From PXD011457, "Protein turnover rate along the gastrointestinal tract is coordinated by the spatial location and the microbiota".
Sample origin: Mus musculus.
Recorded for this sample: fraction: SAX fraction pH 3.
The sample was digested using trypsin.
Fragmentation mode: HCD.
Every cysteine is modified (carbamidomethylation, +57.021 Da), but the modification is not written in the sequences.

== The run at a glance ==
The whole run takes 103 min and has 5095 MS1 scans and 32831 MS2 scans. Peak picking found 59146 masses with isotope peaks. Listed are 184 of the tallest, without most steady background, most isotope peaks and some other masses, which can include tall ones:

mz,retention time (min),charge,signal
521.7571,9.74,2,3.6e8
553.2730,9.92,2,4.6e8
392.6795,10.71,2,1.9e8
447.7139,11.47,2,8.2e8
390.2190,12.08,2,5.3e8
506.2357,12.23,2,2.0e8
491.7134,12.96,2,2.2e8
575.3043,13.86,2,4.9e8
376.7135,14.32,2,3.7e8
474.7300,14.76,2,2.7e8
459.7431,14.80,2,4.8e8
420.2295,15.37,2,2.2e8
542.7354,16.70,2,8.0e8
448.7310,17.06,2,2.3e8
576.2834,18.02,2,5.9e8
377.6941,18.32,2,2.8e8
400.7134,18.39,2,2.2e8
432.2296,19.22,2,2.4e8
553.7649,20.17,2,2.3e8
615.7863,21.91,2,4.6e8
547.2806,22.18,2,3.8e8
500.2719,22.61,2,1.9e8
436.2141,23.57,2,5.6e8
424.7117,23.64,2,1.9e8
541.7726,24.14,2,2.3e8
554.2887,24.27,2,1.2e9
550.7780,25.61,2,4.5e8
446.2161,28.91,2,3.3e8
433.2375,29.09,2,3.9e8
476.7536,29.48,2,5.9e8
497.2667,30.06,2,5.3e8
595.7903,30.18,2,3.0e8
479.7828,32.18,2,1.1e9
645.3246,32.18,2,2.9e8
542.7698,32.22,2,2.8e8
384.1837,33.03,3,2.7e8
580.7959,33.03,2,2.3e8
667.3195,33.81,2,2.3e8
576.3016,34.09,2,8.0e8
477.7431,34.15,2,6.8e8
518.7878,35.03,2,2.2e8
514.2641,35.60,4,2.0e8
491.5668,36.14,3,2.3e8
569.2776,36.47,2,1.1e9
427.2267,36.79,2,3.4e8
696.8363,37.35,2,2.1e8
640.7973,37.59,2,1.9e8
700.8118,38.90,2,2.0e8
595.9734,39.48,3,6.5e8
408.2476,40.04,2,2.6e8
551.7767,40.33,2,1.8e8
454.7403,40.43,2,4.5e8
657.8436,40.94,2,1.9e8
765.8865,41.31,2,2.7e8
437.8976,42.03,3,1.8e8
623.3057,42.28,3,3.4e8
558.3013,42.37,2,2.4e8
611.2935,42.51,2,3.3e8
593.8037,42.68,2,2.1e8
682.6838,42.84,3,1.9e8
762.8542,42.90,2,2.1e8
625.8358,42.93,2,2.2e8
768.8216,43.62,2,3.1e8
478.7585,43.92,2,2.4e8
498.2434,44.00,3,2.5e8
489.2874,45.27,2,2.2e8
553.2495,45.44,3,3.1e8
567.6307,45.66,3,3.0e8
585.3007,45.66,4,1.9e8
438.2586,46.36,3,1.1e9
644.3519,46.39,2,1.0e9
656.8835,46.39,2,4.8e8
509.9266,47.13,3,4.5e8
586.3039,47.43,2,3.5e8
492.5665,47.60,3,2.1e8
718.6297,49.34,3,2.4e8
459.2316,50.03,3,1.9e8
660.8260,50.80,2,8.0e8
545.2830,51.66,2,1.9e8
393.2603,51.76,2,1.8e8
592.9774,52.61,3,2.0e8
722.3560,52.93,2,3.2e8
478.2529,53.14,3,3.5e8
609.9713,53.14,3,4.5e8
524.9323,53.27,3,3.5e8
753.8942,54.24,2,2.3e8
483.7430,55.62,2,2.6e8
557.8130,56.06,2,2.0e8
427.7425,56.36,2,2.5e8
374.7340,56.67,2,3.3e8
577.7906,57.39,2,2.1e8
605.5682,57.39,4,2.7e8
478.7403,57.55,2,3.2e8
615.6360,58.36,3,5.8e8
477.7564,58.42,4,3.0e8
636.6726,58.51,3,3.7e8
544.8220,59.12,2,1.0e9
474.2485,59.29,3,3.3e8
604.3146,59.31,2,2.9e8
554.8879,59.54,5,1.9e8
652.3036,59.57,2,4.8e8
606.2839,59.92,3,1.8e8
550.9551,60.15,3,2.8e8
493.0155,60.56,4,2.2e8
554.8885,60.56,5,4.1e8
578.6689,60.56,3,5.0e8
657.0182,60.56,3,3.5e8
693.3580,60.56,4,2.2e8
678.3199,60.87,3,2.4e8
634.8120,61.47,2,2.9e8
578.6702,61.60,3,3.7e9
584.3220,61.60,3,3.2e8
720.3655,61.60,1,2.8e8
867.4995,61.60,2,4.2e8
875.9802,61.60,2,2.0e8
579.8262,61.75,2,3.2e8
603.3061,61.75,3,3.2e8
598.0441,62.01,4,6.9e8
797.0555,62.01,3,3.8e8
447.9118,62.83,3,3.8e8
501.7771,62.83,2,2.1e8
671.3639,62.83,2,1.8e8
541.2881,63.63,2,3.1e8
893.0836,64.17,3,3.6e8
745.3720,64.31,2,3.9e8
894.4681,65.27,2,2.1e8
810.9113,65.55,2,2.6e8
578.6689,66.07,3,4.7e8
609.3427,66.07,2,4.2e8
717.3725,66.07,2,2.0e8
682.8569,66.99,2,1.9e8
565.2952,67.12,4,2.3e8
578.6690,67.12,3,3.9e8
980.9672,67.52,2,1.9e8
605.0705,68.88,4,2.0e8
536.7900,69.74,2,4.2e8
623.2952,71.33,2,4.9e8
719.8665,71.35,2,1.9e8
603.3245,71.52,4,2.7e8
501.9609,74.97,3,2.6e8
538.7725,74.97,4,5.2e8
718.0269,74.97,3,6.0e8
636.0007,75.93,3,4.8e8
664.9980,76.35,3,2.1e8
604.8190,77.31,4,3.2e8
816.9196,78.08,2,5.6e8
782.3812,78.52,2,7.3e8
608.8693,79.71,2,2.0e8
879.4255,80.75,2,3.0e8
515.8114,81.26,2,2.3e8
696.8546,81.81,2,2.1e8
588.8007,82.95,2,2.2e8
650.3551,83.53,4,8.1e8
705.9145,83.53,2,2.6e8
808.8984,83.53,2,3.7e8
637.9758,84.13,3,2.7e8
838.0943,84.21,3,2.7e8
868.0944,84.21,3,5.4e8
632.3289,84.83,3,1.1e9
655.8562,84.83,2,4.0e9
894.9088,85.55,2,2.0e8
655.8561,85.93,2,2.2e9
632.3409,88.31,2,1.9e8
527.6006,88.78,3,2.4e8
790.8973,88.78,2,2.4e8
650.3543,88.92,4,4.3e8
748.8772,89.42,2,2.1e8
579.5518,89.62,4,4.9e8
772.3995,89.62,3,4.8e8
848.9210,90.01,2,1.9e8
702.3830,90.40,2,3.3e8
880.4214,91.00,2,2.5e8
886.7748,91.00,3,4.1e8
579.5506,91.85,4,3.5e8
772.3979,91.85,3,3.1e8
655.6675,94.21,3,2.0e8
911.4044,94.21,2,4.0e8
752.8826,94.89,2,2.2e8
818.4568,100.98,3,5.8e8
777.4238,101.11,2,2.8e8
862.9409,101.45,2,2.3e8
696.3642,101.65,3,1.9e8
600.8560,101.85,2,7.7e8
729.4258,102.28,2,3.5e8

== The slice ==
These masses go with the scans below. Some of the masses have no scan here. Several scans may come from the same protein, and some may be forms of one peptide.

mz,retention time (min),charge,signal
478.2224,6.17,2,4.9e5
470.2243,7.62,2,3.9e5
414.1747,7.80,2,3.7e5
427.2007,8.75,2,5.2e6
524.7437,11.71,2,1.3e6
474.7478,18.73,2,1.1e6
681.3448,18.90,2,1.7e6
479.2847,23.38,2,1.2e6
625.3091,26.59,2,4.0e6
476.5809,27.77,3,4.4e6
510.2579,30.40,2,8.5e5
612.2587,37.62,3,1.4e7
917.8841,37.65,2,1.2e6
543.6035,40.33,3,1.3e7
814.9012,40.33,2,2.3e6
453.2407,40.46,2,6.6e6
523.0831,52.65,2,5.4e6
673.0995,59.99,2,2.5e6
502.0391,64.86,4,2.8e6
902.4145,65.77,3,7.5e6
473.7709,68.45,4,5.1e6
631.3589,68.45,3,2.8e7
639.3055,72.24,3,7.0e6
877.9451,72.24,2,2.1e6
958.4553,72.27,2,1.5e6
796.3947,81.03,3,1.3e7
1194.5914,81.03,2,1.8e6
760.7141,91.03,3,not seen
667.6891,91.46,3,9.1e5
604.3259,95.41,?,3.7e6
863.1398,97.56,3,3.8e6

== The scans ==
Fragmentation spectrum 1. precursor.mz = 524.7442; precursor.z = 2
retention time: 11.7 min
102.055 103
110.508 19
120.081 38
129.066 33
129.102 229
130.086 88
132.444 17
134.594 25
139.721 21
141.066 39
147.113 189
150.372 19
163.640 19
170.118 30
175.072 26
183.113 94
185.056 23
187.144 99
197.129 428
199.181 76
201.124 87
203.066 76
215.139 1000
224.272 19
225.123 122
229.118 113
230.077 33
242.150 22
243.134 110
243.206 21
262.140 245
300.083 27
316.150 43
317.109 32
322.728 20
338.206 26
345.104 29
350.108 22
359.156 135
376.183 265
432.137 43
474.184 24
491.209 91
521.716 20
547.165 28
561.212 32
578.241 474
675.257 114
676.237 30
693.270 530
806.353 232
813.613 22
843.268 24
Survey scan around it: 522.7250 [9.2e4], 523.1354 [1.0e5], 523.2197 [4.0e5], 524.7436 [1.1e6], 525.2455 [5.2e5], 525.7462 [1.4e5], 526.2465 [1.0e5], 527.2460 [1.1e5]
Assignment: ELLDSDNDK
Match confidence: 99%
Source protein: Bromodomain PHD finger transcription factor (Bptf, A2A654)
Assignments: y1+ +K 147.113 | y2+ +D 262.140 | y3+ +N 376.183 | y4+ +D 491.209 | y5+ +S 578.241 | y6+ +D 693.270 | y7+ +L 806.353 | b2+ +EL 243.134 | y1-H2O+ 129.102 | y1-NH3+ 130.086 | y3-NH3+ 359.156 | y4-NH3+ 474.184 | y5-NH3+ 561.212 | y6-H2O+ 675.257 | y6-NH3+ 676.237 | b2-H2O+ 225.123 | b3-H2O+ 338.206 | a1+ 102.055 | a2+ 215.139 | internal-DS-CO 175.072 | internal-DS-H2O 185.056 | internal-LD-CO 201.124 | internal-DS 203.066 | internal-LD 229.118 | internal-DN 230.077 | internal-LDS 316.150 | internal-SDN 317.109 | internal-DND 345.104 | internal-DSDN 432.137

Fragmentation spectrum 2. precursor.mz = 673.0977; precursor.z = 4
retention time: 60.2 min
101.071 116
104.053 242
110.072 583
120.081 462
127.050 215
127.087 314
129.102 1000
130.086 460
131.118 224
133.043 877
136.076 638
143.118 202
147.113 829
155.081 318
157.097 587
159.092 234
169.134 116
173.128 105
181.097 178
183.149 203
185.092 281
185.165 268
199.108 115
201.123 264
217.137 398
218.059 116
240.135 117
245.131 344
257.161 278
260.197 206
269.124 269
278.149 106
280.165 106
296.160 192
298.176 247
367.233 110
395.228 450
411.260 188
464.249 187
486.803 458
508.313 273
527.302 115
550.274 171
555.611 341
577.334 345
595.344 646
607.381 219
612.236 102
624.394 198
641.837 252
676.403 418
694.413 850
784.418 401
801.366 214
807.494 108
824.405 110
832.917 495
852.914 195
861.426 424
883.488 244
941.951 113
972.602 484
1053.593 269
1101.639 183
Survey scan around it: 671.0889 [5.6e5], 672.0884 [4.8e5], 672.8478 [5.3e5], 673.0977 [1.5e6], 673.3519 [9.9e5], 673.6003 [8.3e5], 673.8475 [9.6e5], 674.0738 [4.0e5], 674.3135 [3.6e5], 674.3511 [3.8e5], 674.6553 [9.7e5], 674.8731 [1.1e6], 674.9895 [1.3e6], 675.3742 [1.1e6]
Assignment: SPPTVLVICGPGNNGGDGLVCARHLK at M+1
Match confidence: 99%
Source protein: NAD(P)H-hydrate epimerase (Naxe, Q8K4Z3)
Assignments: y1+ +K 147.113 | y2+ +L 260.197 | y5+ +ARH 624.394 | y6+ +C 784.418 | y7+ +V 883.488 | y9+ +GL 1053.593 | y9++ 527.302 | y12++ +GGD 641.837 | y16++ 832.917 | y16+++ 555.611 | y17++ +G 861.426 | b2+ +SP 185.092 | b6+ 595.344 | b7+ +V 694.413 | b8+ +I 807.494 | y1-H2O+ 129.102 | y1-NH3+ 130.086 | y16-NH3++ 824.405 | y17-NH3++ 852.914 | b5-H2O+ 464.249 | b6-H2O+ 577.334 | b7-H2O+ 676.403 | a2+ 157.097 | internal-GP-CO 127.087 | internal-GP 155.081 | internal-TV-CO 173.128 | internal-PT-H2O 181.097 | internal-PT 199.108 | internal-TV 201.123 | internal-CG 218.059 | internal-PGN 269.124 | internal-PPT-H2O 278.149 | internal-PTV-H2O 280.165 | internal-PPT 296.160 | internal-PTV 298.176 | internal-PPTV 395.228 | internal-PTVL 411.260 | internal-PPTVL 508.313 | internal-PPTVLV 607.381 | immonium H 110.072 | immonium C(cam) 133.043

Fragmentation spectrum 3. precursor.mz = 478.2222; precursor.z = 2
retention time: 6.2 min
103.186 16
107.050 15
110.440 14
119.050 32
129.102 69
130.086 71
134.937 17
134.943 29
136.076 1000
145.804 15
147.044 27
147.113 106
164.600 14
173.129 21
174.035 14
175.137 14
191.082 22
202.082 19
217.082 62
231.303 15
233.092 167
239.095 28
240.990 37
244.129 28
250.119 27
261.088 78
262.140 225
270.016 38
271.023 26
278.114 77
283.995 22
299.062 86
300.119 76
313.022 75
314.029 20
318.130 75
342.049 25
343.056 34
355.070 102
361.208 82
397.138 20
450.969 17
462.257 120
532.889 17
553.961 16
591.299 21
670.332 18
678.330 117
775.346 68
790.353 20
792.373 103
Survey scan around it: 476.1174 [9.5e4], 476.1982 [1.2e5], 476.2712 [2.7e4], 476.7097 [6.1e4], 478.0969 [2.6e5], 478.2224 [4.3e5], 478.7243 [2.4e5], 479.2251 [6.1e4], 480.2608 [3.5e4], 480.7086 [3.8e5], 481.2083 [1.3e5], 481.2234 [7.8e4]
Assignment: YNSETVDK
Match confidence: 99%
Source protein: Nardilysin (Nrdc, Q8BHG1)
Assignments: y1+ +K 147.113 | y2+ +D 262.140 | y3+ +V 361.208 | y4+ +T 462.257 | y5+ +E 591.299 | y6+ +S 678.330 | y7+ +N 792.373 | b2+ +YN 278.114 | y1-H2O+ 129.102 | y1-NH3+ 130.086 | y2-H2O+ 244.129 | y7-NH3+ 775.346 | b2-NH3+ 261.088 | a2+ 250.119 | internal-NS 202.082 | internal-SE 217.082 | internal-SET-H2O 300.119 | internal-SET 318.130 | immonium Y 136.076

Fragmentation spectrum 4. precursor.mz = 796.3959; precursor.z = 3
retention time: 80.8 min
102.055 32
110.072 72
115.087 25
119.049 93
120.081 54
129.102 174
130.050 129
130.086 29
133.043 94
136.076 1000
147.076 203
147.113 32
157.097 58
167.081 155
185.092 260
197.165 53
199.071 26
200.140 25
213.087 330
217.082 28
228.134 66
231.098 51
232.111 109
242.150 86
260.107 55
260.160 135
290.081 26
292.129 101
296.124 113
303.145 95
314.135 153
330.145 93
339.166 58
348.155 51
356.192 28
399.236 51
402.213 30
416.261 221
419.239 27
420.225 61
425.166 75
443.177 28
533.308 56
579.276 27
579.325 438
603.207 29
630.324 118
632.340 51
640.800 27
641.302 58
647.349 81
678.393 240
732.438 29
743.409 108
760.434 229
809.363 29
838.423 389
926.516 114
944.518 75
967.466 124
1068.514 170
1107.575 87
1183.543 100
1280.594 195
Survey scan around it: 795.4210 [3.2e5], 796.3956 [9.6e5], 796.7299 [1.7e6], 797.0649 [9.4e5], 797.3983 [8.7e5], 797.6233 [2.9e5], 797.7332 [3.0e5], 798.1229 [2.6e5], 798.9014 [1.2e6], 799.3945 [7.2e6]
Assignment: KYQLNLPSYPDTECVYRLQ
Match confidence: 99%
Source protein: NAD(P)H-hydrate epimerase (Naxe, Q8K4Z3)
Assignments: y1+ +Q 147.076 | y2+ +L 260.160 | y3+ +R 416.261 | y4+ +Y 579.325 | y5+ +V 678.393 | y6+ +C 838.423 | y7+ +E 967.466 | y8+ +T 1068.514 | y9+ +D 1183.543 | y10+ +P 1280.594 | y10++ 640.800 | b3+ +KYQ 420.225 | b4+ +L 533.308 | b5+ +N 647.349 | b6+ +L 760.434 | b8+ +PS 944.518 | b9+ +Y 1107.575 | y1-NH3+ 130.050 | y2-H2O+ 242.150 | y3-NH3+ 399.236 | b3-H2O+ 402.213 | b5-NH3+ 630.324 | b6-NH3+ 743.409 | b8-H2O+ 926.516 | a6+ 732.438 | internal-PS-CO 157.097 | internal-PS-H2O 167.081 | internal-PS 185.092 | internal-DT-H2O 199.071 | internal-LN-CO 200.140 | internal-PD 213.087 | internal-DT 217.082 | internal-LN 228.134 | internal-TE 231.098 | internal-CV-CO 232.111 | internal-CV 260.107 | internal-EC 290.081 | internal-YQ 292.129 | internal-PDT-H2O 296.124 | internal-PDT 314.135 | internal-PSY-H2O 330.145 | internal-PSY 348.155 | internal-QLN 356.192 | internal-VYR 419.239 | internal-PDTE 443.177 | internal-PDTEC 603.207 | immonium E 102.055 | immonium C(cam) 133.043 | immonium Y 136.076

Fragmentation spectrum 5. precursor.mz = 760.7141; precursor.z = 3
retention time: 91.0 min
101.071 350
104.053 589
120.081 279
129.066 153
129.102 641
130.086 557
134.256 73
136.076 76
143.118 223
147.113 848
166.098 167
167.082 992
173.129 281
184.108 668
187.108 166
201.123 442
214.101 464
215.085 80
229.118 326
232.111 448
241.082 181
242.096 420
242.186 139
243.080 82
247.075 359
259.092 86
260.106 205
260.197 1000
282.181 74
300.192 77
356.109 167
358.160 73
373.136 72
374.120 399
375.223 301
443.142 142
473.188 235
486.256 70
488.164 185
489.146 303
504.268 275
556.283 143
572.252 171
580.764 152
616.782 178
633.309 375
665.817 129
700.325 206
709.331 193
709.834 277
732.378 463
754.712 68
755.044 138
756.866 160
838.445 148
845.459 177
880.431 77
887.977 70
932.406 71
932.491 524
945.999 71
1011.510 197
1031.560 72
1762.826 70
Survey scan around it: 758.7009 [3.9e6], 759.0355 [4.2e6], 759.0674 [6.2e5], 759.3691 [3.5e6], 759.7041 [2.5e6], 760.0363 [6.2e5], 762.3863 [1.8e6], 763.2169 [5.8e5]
Assignment: QMMDVSRTQTAVSIVEEDLK
Match confidence: 99%
Source protein: Transport and Golgi organization protein 1 homolog (Mia3, Q8BI84)
Assignments: y1+ +K 147.113 | y2+ +L 260.197 | y3+ +D 375.223 | y4+ +E 504.268 | y5+ +E 633.309 | y6+ +V 732.378 | y7+ +I 845.459 | y8+ +S 932.491 | y9+ +V 1031.560 | y15++ 838.445 | y16++ +V 887.977 | b2+ +QM 260.106 | y1-H2O+ 129.102 | y1-NH3+ 130.086 | y2-H2O+ 242.186 | y4-H2O+ 486.256 | b2-H2O+ 242.096 | b2-NH3+ 243.080 | b3-H2O+ 373.136 | b3-NH3+ 374.120 | b4-H2O+ 488.164 | b4-NH3+ 489.146 | b10-H2O++ 580.764 | b12-H2O++ 665.817 | b13-H2O++ 709.331 | a1+ 101.071 | a2+ 232.111 | parent-H2O+++ 754.712 | internal-SI-CO 173.129 | internal-VS 187.108 | internal-SI 201.123 | internal-VE 229.118 | internal-EE-H2O 241.082 | internal-MD 247.075 | internal-EE 259.092 | internal-VSI-H2O 282.181 | internal-VSI 300.192 | internal-VEE 358.160 | internal-VEED 473.188 | immonium M 104.053 | b13-H2O++ isotope 709.834 | parent-H2O+++ isotope 755.044

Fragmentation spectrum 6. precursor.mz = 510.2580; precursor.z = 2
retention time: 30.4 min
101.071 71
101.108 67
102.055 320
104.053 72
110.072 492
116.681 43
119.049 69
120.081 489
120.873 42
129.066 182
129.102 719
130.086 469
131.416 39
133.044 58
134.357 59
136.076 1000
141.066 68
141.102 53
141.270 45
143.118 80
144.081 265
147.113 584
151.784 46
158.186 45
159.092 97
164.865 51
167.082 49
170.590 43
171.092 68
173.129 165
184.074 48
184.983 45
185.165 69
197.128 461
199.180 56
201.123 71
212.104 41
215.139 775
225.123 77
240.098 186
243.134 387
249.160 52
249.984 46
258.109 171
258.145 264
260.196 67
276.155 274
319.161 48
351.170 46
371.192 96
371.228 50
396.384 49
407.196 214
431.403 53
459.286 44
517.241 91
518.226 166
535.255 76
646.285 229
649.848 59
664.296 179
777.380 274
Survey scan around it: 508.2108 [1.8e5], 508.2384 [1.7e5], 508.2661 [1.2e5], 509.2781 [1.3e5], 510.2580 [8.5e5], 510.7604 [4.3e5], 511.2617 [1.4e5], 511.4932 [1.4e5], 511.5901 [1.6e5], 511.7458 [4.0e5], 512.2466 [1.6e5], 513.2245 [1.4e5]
Assignment: ELLEQMEK
Match confidence: 99%
Source protein: Unconventional myosin-VIIa (Myo7a, P97479)
Assignments: y1+ +K 147.113 | y2+ +E 276.155 | y3+ +M 407.196 | y4+ +Q 535.255 | y5+ +E 664.296 | y6+ +L 777.380 | b2+ +EL 243.134 | y1-H2O+ 129.102 | y1-NH3+ 130.086 | y2-H2O+ 258.145 | y4-H2O+ 517.241 | y4-NH3+ 518.226 | y5-H2O+ 646.285 | b2-H2O+ 225.123 | a1+ 102.055 | a2+ 215.139 | internal-EQ-H2O 240.098 | internal-EQ 258.109 | internal-LEQ 371.192 | immonium Q 101.071 | immonium K 101.108 | immonium M 104.053

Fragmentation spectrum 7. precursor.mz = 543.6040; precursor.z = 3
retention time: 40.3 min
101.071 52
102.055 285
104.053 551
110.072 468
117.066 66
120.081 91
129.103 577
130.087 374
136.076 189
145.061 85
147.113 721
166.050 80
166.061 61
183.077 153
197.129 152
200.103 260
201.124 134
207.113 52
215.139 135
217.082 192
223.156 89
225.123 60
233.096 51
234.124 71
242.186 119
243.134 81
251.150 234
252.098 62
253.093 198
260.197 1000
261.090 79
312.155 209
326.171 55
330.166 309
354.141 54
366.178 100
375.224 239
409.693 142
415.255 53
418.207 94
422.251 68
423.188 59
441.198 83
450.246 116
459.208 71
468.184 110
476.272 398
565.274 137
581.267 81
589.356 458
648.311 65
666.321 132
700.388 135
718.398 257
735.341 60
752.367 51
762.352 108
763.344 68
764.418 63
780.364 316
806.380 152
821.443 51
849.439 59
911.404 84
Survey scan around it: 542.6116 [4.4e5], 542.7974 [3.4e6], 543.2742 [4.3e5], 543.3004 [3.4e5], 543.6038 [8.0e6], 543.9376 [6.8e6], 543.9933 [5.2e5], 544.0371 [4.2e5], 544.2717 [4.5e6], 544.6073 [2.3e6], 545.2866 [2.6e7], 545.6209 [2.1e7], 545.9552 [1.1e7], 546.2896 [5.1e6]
Assignment: AQLHDTNMELTDLK
Match confidence: 99%
Source protein: Protein phosphatase 1 regulatory subunit 12A (Ppp1r12a, Q9DBR7)
Assignments: y1+ +K 147.113 | y2+ +L 260.197 | y3+ +D 375.224 | y4+ +T 476.272 | y5+ +L 589.356 | y6+ +E 718.398 | y7+ +M 849.439 | b2+ +AQ 200.103 | b4+ +LH 450.246 | b5+ +D 565.274 | b6+ +T 666.321 | b7+ +N 780.364 | b8+ +M 911.404 | y1-H2O+ 129.103 | y1-NH3+ 130.087 | y2-H2O+ 242.186 | y6-H2O+ 700.388 | b2-NH3+ 183.077 | b6-H2O+ 648.311 | b7-H2O+ 762.352 | b7-NH3+ 763.344 | a4+ 422.251 | a7+ 752.367 | internal-LT-H2O 197.129 | internal-LT 215.139 | internal-DT 217.082 | internal-LH-CO 223.156 | internal-EL-H2O 225.123 | internal-ME-CO 233.096 | internal-EL 243.134 | internal-LH 251.150 | internal-HD 253.093 | internal-ME 261.090 | internal-LTD-H2O 312.155 | internal-LTD 330.166 | internal-HDT 354.141 | internal-LHD 366.178 | internal-ELTD 459.208 | internal-HDTN 468.184 | immonium Q 101.071 | immonium E 102.055 | immonium M 104.053 | immonium H 110.072

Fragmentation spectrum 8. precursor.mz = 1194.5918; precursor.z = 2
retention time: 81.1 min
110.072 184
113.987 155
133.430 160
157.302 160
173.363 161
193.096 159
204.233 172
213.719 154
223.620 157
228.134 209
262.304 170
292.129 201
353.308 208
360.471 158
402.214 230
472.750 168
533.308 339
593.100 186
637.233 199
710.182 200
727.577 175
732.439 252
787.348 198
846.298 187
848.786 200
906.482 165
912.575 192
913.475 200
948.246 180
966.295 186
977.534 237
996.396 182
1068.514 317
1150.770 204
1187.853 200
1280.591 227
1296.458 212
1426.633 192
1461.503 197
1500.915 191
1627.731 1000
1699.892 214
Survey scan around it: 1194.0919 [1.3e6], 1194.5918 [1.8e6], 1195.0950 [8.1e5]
Assignment: KYQLNLPSYPDTECVYRLQ at M+1
Match confidence: 60%
Source protein: NAD(P)H-hydrate epimerase (Naxe, Q8K4Z3), if the peptide is right
Assignments: y8+ 1068.514 | y10+ +PD 1280.591 | y13+ +PSY 1627.731 | b4+ 533.308 | y11-NH3+ 1426.633 | b3-H2O+ 402.214

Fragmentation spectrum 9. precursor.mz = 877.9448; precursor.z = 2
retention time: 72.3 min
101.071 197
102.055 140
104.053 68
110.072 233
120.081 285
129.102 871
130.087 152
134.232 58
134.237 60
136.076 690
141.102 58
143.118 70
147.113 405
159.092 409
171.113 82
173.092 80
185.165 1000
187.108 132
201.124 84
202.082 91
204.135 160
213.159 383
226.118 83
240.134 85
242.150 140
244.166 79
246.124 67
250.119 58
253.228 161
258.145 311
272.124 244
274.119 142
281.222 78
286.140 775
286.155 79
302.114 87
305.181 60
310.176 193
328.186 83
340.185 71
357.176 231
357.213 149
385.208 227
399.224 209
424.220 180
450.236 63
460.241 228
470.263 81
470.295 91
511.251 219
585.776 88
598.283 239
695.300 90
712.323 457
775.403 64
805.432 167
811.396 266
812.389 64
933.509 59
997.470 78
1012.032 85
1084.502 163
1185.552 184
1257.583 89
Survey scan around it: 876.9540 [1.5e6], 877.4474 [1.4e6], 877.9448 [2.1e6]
Assignment: no confident match

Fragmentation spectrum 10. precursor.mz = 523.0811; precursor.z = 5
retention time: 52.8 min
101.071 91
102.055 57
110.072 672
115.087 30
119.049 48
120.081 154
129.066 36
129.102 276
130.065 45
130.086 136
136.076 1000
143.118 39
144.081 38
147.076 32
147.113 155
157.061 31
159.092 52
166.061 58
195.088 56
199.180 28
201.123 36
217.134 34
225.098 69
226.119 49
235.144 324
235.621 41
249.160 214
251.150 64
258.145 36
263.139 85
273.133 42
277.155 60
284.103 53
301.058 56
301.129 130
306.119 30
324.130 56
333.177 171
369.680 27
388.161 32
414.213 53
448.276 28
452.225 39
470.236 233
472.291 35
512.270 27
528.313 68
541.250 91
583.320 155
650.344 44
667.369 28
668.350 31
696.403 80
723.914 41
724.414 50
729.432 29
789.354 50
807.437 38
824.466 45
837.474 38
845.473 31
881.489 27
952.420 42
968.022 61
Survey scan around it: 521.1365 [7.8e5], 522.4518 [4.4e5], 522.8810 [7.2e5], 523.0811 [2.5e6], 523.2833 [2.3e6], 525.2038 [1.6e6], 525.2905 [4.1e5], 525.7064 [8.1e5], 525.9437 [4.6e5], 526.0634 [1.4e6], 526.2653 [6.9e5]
Assignment: VYIYHSSSGGLLRQPQQIIHGEK at M+1
Match confidence: 99%
Source protein: Integrin alpha-3 (Itga3, Q62470)
Assignments: y1+ +K 147.113 | y3+ +GE 333.177 | y4+ +H 470.236 | y4++ 235.621 | y5+ +I 583.320 | y6+ +I 696.403 | y7+ +Q 824.466 | y11++ 667.369 | y12++ +L 723.914 | y15++ +GGL 837.474 | y18++ +SSS 968.022 | b2+ +VY 263.139 | y1-H2O+ 129.102 | y1-NH3+ 130.086 | y2-H2O+ 258.145 | y4-H2O+ 452.225 | y7-NH3+ 807.437 | a2+ 235.144 | internal-HG 195.088 | internal-HS 225.098 | internal-QP 226.119 | internal-YI-CO 249.160 | internal-IH 251.150 | internal-YH-CO 273.133 | internal-YI 277.155 | internal-YH 301.129 | internal-HGE-H2O 306.119 | internal-HGE 324.130 | internal-YHS 388.161 | internal-IYH 414.213 | immonium Q 101.071 | immonium E 102.055 | immonium H 110.072 | immonium Y 136.076 | y12++ isotope 724.414

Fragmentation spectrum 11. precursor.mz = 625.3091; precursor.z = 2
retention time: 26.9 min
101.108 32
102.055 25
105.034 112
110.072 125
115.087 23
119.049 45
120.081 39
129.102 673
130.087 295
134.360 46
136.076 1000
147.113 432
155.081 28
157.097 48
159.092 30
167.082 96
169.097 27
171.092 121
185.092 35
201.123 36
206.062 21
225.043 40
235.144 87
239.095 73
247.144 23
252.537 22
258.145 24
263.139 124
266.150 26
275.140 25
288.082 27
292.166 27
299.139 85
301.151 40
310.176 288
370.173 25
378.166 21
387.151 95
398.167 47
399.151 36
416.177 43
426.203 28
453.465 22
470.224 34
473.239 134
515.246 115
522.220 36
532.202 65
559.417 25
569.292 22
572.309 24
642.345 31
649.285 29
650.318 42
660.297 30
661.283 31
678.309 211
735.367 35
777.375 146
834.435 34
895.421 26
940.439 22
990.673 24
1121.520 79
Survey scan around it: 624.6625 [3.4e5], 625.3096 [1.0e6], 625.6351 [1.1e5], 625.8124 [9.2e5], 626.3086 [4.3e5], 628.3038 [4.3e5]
Assignment: KGDDVYVYYK
Match confidence: 99%
Source protein: Transport and Golgi organization protein 1 homolog (Mia3, Q8BI84)
Assignments: y1+ +K 147.113 | y2+ +Y 310.176 | y3+ +Y 473.239 | y4+ +V 572.309 | y5+ +Y 735.367 | y6+ +V 834.435 | y9+ +GDD 1121.520 | b3+ +KGD 301.151 | b4+ +D 416.177 | b5+ +V 515.246 | b6+ +Y 678.309 | b7+ +V 777.375 | b8+ +Y 940.439 | y1-H2O+ 129.102 | y1-NH3+ 130.087 | y2-H2O+ 292.166 | b2-NH3+ 169.097 | b4-H2O+ 398.167 | b4-NH3+ 399.151 | b6-H2O+ 660.297 | b6-NH3+ 661.283 | a1+ 101.108 | a6+ 650.318 | internal-VY-CO 235.144 | internal-VY 263.139 | internal-GDD 288.082 | internal-DVY 378.166 | internal-GDDV 387.151 | internal-YVY 426.203 | immonium Y 136.076

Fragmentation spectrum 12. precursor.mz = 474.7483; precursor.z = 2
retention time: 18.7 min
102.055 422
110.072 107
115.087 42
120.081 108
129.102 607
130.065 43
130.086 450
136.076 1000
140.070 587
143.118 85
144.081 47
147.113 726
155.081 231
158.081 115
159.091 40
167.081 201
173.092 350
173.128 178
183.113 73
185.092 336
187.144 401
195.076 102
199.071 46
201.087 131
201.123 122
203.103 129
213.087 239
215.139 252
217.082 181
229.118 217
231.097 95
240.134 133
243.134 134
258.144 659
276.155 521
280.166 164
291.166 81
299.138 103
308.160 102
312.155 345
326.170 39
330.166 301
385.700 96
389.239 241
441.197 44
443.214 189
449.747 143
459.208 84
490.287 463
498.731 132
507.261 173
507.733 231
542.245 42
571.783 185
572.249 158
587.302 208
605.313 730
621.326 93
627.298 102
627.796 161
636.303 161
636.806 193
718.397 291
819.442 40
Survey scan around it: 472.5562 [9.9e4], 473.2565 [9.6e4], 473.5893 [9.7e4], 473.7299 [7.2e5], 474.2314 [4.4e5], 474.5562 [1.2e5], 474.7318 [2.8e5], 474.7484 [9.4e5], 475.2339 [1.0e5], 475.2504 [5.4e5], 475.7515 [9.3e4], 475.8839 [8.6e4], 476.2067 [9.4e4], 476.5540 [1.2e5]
Assignment: ETLDTLEK
Match confidence: 99%
Source protein: Nardilysin (Nrdc, Q8BHG1)
Assignments: y1+ +K 147.113 | y2+ +E 276.155 | y3+ +L 389.239 | y4+ +T 490.287 | y5+ +D 605.313 | y6+ +L 718.397 | y7+ +T 819.442 | b2+ +ET 231.097 | b4+ +LD 459.208 | y1-H2O+ 129.102 | y1-NH3+ 130.086 | y2-H2O+ 258.144 | y5-H2O+ 587.302 | b2-H2O+ 213.087 | b3-H2O+ 326.170 | b4-H2O+ 441.197 | b5-H2O+ 542.245 | a1+ 102.055 | a2+ 203.103 | internal-TLD-H2O 312.155 | internal-TLD 330.166

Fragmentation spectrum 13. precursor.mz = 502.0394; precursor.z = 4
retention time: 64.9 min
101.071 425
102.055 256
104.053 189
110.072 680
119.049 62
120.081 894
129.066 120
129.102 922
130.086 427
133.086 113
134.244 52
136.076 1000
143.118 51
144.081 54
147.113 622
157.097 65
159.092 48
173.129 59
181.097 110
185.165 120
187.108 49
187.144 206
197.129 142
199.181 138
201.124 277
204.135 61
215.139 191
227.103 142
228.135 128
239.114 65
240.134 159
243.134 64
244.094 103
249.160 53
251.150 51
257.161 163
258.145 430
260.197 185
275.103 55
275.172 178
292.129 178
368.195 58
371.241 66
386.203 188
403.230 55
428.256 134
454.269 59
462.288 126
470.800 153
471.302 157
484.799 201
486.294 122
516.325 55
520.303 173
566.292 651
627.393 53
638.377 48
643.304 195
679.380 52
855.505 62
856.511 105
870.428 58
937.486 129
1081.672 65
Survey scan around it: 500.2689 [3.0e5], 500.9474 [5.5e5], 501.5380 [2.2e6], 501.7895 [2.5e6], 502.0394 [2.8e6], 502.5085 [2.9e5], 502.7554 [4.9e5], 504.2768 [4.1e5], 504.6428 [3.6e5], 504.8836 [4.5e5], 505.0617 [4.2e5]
Assignment: TLRQKVEILNELYQQK at M+2
Match confidence: 99%
Source protein: Transport and Golgi organization protein 1 homolog (Mia3, Q8BI84)
Assignments: y1+ +K 147.113 | y2+ +Q 275.172 | y3+ +Q 403.230 | y4+ +Y 566.292 | y5+ +L 679.380 | b2+ +TL 215.139 | b3+ +R 371.241 | b5+ +QK 627.393 | b7+ +VE 855.505 | b7++ 428.256 | b8++ +I 484.799 | b9+ +L 1081.672 | y1-H2O+ 129.102 | y1-NH3+ 130.086 | y2-H2O+ 257.161 | y2-NH3+ 258.145 | y3-NH3+ 386.203 | b2-H2O+ 197.129 | a2+ 187.144 | immonium Q 101.071 | immonium E 102.055 | immonium Y 136.076 | b7+ isotope 856.511

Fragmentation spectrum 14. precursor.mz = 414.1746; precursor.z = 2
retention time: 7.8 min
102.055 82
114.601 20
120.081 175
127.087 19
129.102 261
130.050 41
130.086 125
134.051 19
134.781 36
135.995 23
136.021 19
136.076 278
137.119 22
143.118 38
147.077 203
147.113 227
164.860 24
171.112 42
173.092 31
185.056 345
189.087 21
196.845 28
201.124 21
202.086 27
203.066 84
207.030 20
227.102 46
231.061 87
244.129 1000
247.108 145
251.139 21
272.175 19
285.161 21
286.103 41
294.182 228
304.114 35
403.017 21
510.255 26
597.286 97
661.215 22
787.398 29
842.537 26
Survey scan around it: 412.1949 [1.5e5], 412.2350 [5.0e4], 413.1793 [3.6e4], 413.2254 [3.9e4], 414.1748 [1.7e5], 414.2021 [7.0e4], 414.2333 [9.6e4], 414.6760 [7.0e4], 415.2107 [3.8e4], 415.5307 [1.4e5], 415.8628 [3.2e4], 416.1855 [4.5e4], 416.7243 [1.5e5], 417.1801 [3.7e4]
Assignment: DDSTDFK
Match confidence: 95%
Source protein: Protein phosphatase 1 regulatory subunit 12A (Ppp1r12a, Q9DBR7)
Assignments: y1+ +K 147.113 | y2+ +F 294.182 | y4+ +TD 510.255 | y5+ +S 597.286 | b2+ +DD 231.061 | y1-H2O+ 129.102 | y1-NH3+ 130.086 | a2+ 203.066 | internal-DST-H2O 286.103 | internal-DST 304.114 | immonium F 120.081

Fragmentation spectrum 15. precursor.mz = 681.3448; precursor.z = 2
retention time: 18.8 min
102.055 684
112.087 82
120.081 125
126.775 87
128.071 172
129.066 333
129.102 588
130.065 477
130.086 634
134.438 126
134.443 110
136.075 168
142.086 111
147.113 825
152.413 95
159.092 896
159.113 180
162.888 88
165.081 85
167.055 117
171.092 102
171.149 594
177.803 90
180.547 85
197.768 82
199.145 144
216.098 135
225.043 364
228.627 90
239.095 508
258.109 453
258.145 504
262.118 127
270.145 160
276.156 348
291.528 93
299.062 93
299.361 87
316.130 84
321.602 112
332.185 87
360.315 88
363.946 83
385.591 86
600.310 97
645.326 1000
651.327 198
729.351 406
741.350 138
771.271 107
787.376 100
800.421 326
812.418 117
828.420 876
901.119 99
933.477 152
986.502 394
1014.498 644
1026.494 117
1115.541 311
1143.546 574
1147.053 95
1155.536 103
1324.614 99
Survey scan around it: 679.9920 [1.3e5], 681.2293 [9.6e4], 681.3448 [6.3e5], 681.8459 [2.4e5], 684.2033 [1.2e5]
Assignment: no peptide assigned

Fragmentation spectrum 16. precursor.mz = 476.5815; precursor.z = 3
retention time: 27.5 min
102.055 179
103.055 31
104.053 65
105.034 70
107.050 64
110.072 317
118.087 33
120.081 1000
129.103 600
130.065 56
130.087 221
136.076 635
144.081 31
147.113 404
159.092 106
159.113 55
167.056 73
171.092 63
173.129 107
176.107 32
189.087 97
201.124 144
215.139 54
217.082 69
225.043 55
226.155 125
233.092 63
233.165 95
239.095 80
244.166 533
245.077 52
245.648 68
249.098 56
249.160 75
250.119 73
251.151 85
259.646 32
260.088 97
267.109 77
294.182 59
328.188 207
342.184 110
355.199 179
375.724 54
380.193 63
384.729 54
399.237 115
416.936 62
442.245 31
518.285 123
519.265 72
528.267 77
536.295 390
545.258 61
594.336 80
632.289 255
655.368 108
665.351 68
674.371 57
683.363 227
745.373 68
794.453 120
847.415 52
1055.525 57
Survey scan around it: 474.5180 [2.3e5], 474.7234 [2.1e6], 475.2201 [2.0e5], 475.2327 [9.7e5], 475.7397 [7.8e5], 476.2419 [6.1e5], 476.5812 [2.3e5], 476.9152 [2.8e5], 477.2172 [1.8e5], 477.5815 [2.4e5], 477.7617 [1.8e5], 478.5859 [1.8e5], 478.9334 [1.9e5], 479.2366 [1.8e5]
Assignment: ELRHFISGDEPK
Match confidence: 99%
Source protein: 2',3'-cyclic-nucleotide 3'-phosphodiesterase (Cnp, P16330)
Assignments: y1+ +K 147.113 | y2+ +P 244.166 | y5+ +GDE 545.258 | y6+ +S 632.289 | y7+ +I 745.373 | b3+ +ELR 399.237 | b4+ +H 536.295 | b5+ +F 683.363 | b5++ 342.184 | b7++ +IS 442.245 | b9+ +GD 1055.525 | b9++ 528.267 | y1-H2O+ 129.103 | y1-NH3+ 130.087 | y2-H2O+ 226.155 | y3-H2O+ 355.199 | b4-H2O+ 518.285 | b4-NH3+ 519.265 | b4-H2O++ 259.646 | b5-H2O+ 665.351 | a1+ 102.055 | a2+ 215.139 | a5+ 655.368 | internal-IS-CO 173.129 | internal-IS 201.124 | internal-DE-CO 217.082 | internal-DE 245.077 | internal-SGD 260.088 | immonium H 110.072 | immonium F 120.081

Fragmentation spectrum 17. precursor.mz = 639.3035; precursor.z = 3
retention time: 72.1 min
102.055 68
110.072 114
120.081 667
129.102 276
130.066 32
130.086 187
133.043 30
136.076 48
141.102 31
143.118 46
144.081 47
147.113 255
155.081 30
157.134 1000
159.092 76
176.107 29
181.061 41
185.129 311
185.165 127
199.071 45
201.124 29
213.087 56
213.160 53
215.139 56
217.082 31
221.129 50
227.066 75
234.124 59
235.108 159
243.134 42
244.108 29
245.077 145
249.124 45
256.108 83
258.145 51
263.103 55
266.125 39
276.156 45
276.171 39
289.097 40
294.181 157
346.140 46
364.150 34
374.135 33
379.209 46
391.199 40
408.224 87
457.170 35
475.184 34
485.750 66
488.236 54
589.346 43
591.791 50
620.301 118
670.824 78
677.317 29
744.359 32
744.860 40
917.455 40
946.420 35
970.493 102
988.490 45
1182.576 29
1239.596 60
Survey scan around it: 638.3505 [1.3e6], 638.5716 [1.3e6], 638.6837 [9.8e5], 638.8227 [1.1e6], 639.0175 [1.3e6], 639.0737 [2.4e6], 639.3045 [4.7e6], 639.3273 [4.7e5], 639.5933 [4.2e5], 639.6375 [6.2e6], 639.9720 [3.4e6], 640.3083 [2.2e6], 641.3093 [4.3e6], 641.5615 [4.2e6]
Assignment: ALEDFTGPDCRFVNFK
Match confidence: 99%
Source protein: Transport and Golgi organization protein 1 homolog (Mia3, Q8BI84)
Assignments: y1+ +K 147.113 | y2+ +F 294.181 | y3+ +N 408.224 | y7+ 970.493 | y7++ 485.750 | y9+ +PD 1182.576 | y9++ 591.791 | y10+ +G 1239.596 | y10++ 620.301 | y11++ +T 670.824 | y12++ +F 744.359 | b2+ +AL 185.129 | b6+ 677.317 | b9+ +GPD 946.420 | y1-H2O+ 129.102 | y1-NH3+ 130.086 | y2-H2O+ 276.171 | y3-NH3+ 391.199 | a2+ 157.134 | internal-GP 155.081 | internal-PD 213.087 | internal-LE-CO 215.139 | internal-ED-CO 217.082 | internal-FT-CO 221.129 | internal-ED-H2O 227.066 | internal-DF-CO 235.108 | internal-LE 243.134 | internal-ED 245.077 | internal-FT 249.124 | internal-DF 263.103 | internal-DFT-H2O 346.140 | internal-DFT 364.150 | immonium E 102.055 | immonium F 120.081 | immonium C(cam) 133.043 | y12++ isotope 744.860

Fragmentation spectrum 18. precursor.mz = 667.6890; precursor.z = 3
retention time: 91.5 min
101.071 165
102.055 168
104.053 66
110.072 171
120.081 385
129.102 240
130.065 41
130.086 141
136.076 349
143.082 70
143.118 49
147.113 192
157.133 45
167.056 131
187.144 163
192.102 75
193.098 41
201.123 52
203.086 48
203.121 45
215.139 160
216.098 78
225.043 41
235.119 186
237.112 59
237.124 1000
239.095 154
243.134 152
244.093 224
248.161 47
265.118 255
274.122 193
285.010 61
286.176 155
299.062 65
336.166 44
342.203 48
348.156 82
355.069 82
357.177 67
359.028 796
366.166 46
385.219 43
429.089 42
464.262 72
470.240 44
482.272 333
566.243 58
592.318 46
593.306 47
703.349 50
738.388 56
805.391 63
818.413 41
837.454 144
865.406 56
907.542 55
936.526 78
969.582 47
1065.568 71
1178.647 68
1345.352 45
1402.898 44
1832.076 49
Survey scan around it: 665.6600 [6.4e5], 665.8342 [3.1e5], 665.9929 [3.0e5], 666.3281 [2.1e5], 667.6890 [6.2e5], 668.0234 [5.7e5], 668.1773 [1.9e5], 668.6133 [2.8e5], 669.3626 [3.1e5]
Assignment: TYTLAMAALEVVQQPHTK
Match confidence: 99%
Source protein: 3'-5' exoribonuclease HELZ2 (Helz2, E9QAM5)
Assignments: y1+ +K 147.113 | y2+ +T 248.161 | y3+ +H 385.219 | y4+ +P 482.272 | y6+ +QQ 738.388 | y7+ +V 837.454 | y8+ +V 936.526 | y9+ +E 1065.568 | y10+ +L 1178.647 | b2+ +TY 265.118 | b3+ +T 366.166 | y1-H2O+ 129.102 | y1-NH3+ 130.086 | y4-H2O+ 464.262 | y5-H2O+ 592.318 | y5-NH3+ 593.306 | b3-H2O+ 348.156 | b8-H2O+ 805.391 | a2+ 237.124 | internal-AA 143.082 | internal-TL-CO 187.144 | internal-AM 203.086 | internal-TL 215.139 | internal-PH 235.119 | internal-LE 243.134 | internal-AMA 274.122 | internal-TLA 286.176 | internal-PHT 336.166 | internal-LEV 342.203 | immonium Q 101.071 | immonium E 102.055 | immonium M 104.053 | immonium H 110.072 | immonium Y 136.076

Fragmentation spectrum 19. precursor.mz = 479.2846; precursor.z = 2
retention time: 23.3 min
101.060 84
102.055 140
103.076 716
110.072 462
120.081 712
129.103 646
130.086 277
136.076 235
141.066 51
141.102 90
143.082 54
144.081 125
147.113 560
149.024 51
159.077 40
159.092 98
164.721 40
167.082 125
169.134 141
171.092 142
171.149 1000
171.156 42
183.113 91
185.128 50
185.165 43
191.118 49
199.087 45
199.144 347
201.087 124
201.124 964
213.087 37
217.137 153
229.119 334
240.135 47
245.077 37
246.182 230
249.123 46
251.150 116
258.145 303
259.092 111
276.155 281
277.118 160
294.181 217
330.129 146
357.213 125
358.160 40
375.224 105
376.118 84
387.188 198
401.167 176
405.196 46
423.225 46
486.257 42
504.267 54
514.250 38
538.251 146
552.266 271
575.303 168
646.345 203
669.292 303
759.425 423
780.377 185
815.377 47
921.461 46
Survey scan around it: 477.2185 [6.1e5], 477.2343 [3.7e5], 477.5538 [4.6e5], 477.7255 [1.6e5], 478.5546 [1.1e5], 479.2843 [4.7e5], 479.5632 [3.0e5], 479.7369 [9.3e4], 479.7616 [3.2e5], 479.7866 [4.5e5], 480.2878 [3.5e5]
Assignment: VVLAAEEVK
Match confidence: 99%
Source protein: Transport and Golgi organization protein 1 homolog (Mia3, Q8BI84)
Assignments: y1+ +K 147.113 | y2+ +V 246.182 | y3+ +E 375.224 | y4+ +E 504.267 | y5+ +A 575.303 | y6+ +A 646.345 | y7+ +L 759.425 | b2+ +VV 199.144 | y1-H2O+ 129.103 | y1-NH3+ 130.086 | y3-H2O+ 357.213 | y4-H2O+ 486.257 | a2+ 171.149 | internal-AEE 330.129 | internal-EEV 358.160 | internal-AAEE 401.167 | immonium E 102.055

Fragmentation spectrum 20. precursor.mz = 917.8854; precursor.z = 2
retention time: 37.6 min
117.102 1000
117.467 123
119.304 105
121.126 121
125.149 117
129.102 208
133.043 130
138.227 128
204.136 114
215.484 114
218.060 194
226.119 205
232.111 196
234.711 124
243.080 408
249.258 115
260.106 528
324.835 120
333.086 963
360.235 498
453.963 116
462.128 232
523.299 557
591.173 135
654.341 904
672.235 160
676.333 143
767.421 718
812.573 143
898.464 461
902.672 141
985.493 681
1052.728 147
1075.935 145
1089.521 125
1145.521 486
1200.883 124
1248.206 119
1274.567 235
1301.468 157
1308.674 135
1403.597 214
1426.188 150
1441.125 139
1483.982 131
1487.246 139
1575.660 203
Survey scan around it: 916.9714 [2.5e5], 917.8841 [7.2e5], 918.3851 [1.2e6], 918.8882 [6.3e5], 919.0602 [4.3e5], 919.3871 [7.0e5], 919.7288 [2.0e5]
Assignment: VCGDEECSMLMYRGK
Match confidence: 99%
Source protein: Transport and Golgi organization protein 1 homolog (Mia3, Q8BI84)
Assignments: y2+ +GK 204.136 | y3+ +R 360.235 | y4+ +Y 523.299 | y5+ +M 654.341 | y6+ +L 767.421 | y7+ +M 898.464 | y8+ +S 985.493 | y9+ +C 1145.521 | y10+ +E 1274.567 | y11+ +E 1403.597 | y13+ +GD 1575.660 | b2+ +VC 260.106 | y1-H2O+ 129.102 | b6-H2O+ 672.235 | a2+ 232.111 | internal-CG 218.060 | internal-CGD 333.086 | internal-CGDE 462.128 | immonium C(cam) 133.043

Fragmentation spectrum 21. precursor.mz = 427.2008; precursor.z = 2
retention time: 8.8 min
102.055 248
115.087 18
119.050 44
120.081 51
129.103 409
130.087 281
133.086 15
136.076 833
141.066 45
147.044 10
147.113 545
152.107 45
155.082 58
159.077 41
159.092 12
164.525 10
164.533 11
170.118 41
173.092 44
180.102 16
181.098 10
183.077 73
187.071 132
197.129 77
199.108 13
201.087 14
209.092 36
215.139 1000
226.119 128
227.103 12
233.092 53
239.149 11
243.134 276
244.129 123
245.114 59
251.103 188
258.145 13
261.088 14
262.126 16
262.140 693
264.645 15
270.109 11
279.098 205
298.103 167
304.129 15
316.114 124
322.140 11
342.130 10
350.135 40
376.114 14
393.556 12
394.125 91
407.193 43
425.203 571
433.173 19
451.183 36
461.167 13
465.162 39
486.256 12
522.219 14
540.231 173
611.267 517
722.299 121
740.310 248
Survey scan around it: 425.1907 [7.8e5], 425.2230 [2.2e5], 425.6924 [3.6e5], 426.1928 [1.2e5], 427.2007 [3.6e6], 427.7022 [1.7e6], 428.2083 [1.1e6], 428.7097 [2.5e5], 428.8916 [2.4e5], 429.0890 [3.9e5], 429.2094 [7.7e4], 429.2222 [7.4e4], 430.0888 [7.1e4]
Assignment: LEADYDK
Match confidence: 99%
Source protein: Regulator of nonsense transcripts 1 (Upf1, Q9EPU0)
Assignments: y1+ +K 147.113 | y2+ +D 262.140 | y3+ +Y 425.203 | y4+ +D 540.231 | y5+ +A 611.267 | y6+ +E 740.310 | b2+ +LE 243.134 | y1-H2O+ 129.103 | y1-NH3+ 130.087 | y2-H2O+ 244.129 | y2-NH3+ 245.114 | y3-H2O+ 407.193 | y4-H2O+ 522.219 | y6-H2O+ 722.299 | a2+ 215.139 | internal-AD-CO 159.077 | internal-EA-CO 173.092 | internal-EA-H2O 183.077 | internal-AD 187.071 | internal-EA 201.087 | internal-DY-CO 251.103 | internal-DY 279.098 | internal-EAD-H2O 298.103 | internal-EAD 316.114 | internal-ADY 350.135 | internal-DYD 394.125 | internal-ADYD 465.162 | immonium E 102.055 | immonium Y 136.076

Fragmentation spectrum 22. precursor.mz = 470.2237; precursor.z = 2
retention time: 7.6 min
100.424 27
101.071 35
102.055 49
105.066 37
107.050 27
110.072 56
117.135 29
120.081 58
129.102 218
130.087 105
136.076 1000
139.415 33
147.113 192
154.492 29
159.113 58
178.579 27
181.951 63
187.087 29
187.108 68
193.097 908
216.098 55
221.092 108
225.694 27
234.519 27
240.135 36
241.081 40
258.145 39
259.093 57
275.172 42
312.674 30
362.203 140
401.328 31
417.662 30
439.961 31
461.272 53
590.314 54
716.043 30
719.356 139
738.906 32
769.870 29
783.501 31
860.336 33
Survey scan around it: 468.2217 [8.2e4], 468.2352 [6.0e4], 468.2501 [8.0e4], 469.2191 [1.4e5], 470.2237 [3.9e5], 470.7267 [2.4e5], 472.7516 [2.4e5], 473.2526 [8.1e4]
Assignment: GYEEVSQK
Match confidence: 99%
Source protein: Ubiquitin thioesterase otulin (Otulin, Q3UCV8)
Assignments: y1+ +K 147.113 | y2+ +Q 275.172 | y3+ +S 362.203 | y4+ +V 461.272 | y5+ +E 590.314 | y6+ +E 719.356 | b2+ +GY 221.092 | y1-H2O+ 129.102 | y1-NH3+ 130.087 | y2-NH3+ 258.145 | a2+ 193.097 | internal-VS-CO 159.113 | internal-VS 187.108 | internal-SQ 216.098 | internal-EE-H2O 241.081 | internal-EE 259.093 | immonium Q 101.071 | immonium E 102.055 | immonium Y 136.076

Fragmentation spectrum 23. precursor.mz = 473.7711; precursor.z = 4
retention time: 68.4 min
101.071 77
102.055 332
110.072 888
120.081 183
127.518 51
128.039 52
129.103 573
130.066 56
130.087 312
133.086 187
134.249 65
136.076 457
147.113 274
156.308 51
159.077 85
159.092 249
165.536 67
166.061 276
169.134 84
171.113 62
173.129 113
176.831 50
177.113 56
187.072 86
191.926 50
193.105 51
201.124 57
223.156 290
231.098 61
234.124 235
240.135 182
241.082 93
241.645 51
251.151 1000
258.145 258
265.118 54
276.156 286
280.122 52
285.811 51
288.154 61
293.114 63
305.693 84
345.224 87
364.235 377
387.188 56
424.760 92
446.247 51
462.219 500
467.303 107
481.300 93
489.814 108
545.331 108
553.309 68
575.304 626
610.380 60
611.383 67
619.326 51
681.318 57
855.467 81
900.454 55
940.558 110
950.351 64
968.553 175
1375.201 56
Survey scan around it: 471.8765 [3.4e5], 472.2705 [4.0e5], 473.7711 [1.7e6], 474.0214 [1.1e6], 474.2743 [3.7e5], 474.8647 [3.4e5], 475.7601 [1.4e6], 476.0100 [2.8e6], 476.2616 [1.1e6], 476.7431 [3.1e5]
Assignment: LHLITRNLQEVLGEEK
Match confidence: 99%
Source protein: Tyrosine--tRNA ligase, cytoplasmic (Yars1, Q91WQ3)
Assignments: y1+ +K 147.113 | y2+ +E 276.156 | y4+ +GE 462.219 | y5+ +L 575.304 | y5++ 288.154 | b2+ +LH 251.151 | b3+ +L 364.235 | b7++ 424.760 | b8++ +L 481.300 | b9++ +Q 545.331 | y1-H2O+ 129.103 | y1-NH3+ 130.087 | y2-H2O+ 258.145 | y3-H2O+ 387.188 | a2+ 223.156 | internal-GE-CO 159.077 | internal-LG 171.113 | internal-GE 187.072 | immonium Q 101.071 | immonium E 102.055 | immonium H 110.072

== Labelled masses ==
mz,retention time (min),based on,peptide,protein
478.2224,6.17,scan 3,YNSETVDK,Nrdc
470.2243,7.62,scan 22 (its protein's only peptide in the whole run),GYEEVSQK,Otulin (rests on one peptide)
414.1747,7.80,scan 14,DDSTDFK,Ppp1r12a
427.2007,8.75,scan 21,LEADYDK,Upf1
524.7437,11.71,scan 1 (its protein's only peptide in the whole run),ELLDSDNDK,Bptf (rests on one peptide)
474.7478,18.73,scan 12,ETLDTLEK,Nrdc
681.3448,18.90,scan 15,not assigned,-
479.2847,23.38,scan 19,VVLAAEEVK,Mia3
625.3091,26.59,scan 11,KGDDVYVYYK,Mia3
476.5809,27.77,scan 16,ELRHFISGDEPK,Cnp
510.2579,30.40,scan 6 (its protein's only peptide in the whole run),ELLEQMEK,Myo7a (rests on one peptide)
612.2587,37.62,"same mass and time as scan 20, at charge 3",VCGDEECSMLMYRGK,Mia3
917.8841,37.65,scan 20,VCGDEECSMLMYRGK,Mia3
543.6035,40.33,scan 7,AQLHDTNMELTDLK,Ppp1r12a
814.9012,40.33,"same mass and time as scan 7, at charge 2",AQLHDTNMELTDLK,Ppp1r12a
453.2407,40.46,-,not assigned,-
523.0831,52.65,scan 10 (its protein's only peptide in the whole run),VYIYHSSSGGLLRQPQQIIHGEK at M+1,Itga3 (rests on one peptide)
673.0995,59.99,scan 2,SPPTVLVICGPGNNGGDGLVCARHLK at M+1,Naxe
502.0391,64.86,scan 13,TLRQKVEILNELYQQK at M+2,Mia3
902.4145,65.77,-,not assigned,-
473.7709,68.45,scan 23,LHLITRNLQEVLGEEK,Yars1
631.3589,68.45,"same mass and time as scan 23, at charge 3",LHLITRNLQEVLGEEK,Yars1
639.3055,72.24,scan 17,ALEDFTGPDCRFVNFK,Mia3
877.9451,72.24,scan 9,not assigned,-
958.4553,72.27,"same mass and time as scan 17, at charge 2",ALEDFTGPDCRFVNFK,Mia3
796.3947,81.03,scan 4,KYQLNLPSYPDTECVYRLQ,Naxe
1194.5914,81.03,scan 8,KYQLNLPSYPDTECVYRLQ at M+1 (uncertain),"Naxe, if the peptide is right"
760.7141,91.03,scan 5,QMMDVSRTQTAVSIVEEDLK,Mia3
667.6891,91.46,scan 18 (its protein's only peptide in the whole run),TYTLAMAALEVVQQPHTK,Helz2 (rests on one peptide)
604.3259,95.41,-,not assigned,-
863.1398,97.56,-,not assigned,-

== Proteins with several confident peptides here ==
- Scans 2 and 4: 2 peptides of NAD(P)H-hydrate epimerase (Naxe, Q8K4Z3). These scans cover residues 101-126 and 264-282 of its 282 residues. Scan 8 may belong here too.
- Scans 3 and 12: 2 peptides of Nardilysin (Nrdc, Q8BHG1). These scans cover residues 398-405 and 997-1004 of its 1161 residues.
- Scans 5, 11, 13, 17, 19 and 20: 6 peptides of Transport and Golgi organization protein 1 homolog (Mia3, Q8BI84). These scans cover residues 37-77, 1480-1499, 1542-1557 and 1586-1594 of its 1930 residues.
- Scans 7 and 14: 2 peptides of Protein phosphatase 1 regulatory subunit 12A (Ppp1r12a, Q9DBR7). These scans cover residues 926-932 and 947-960 of its 1029 residues.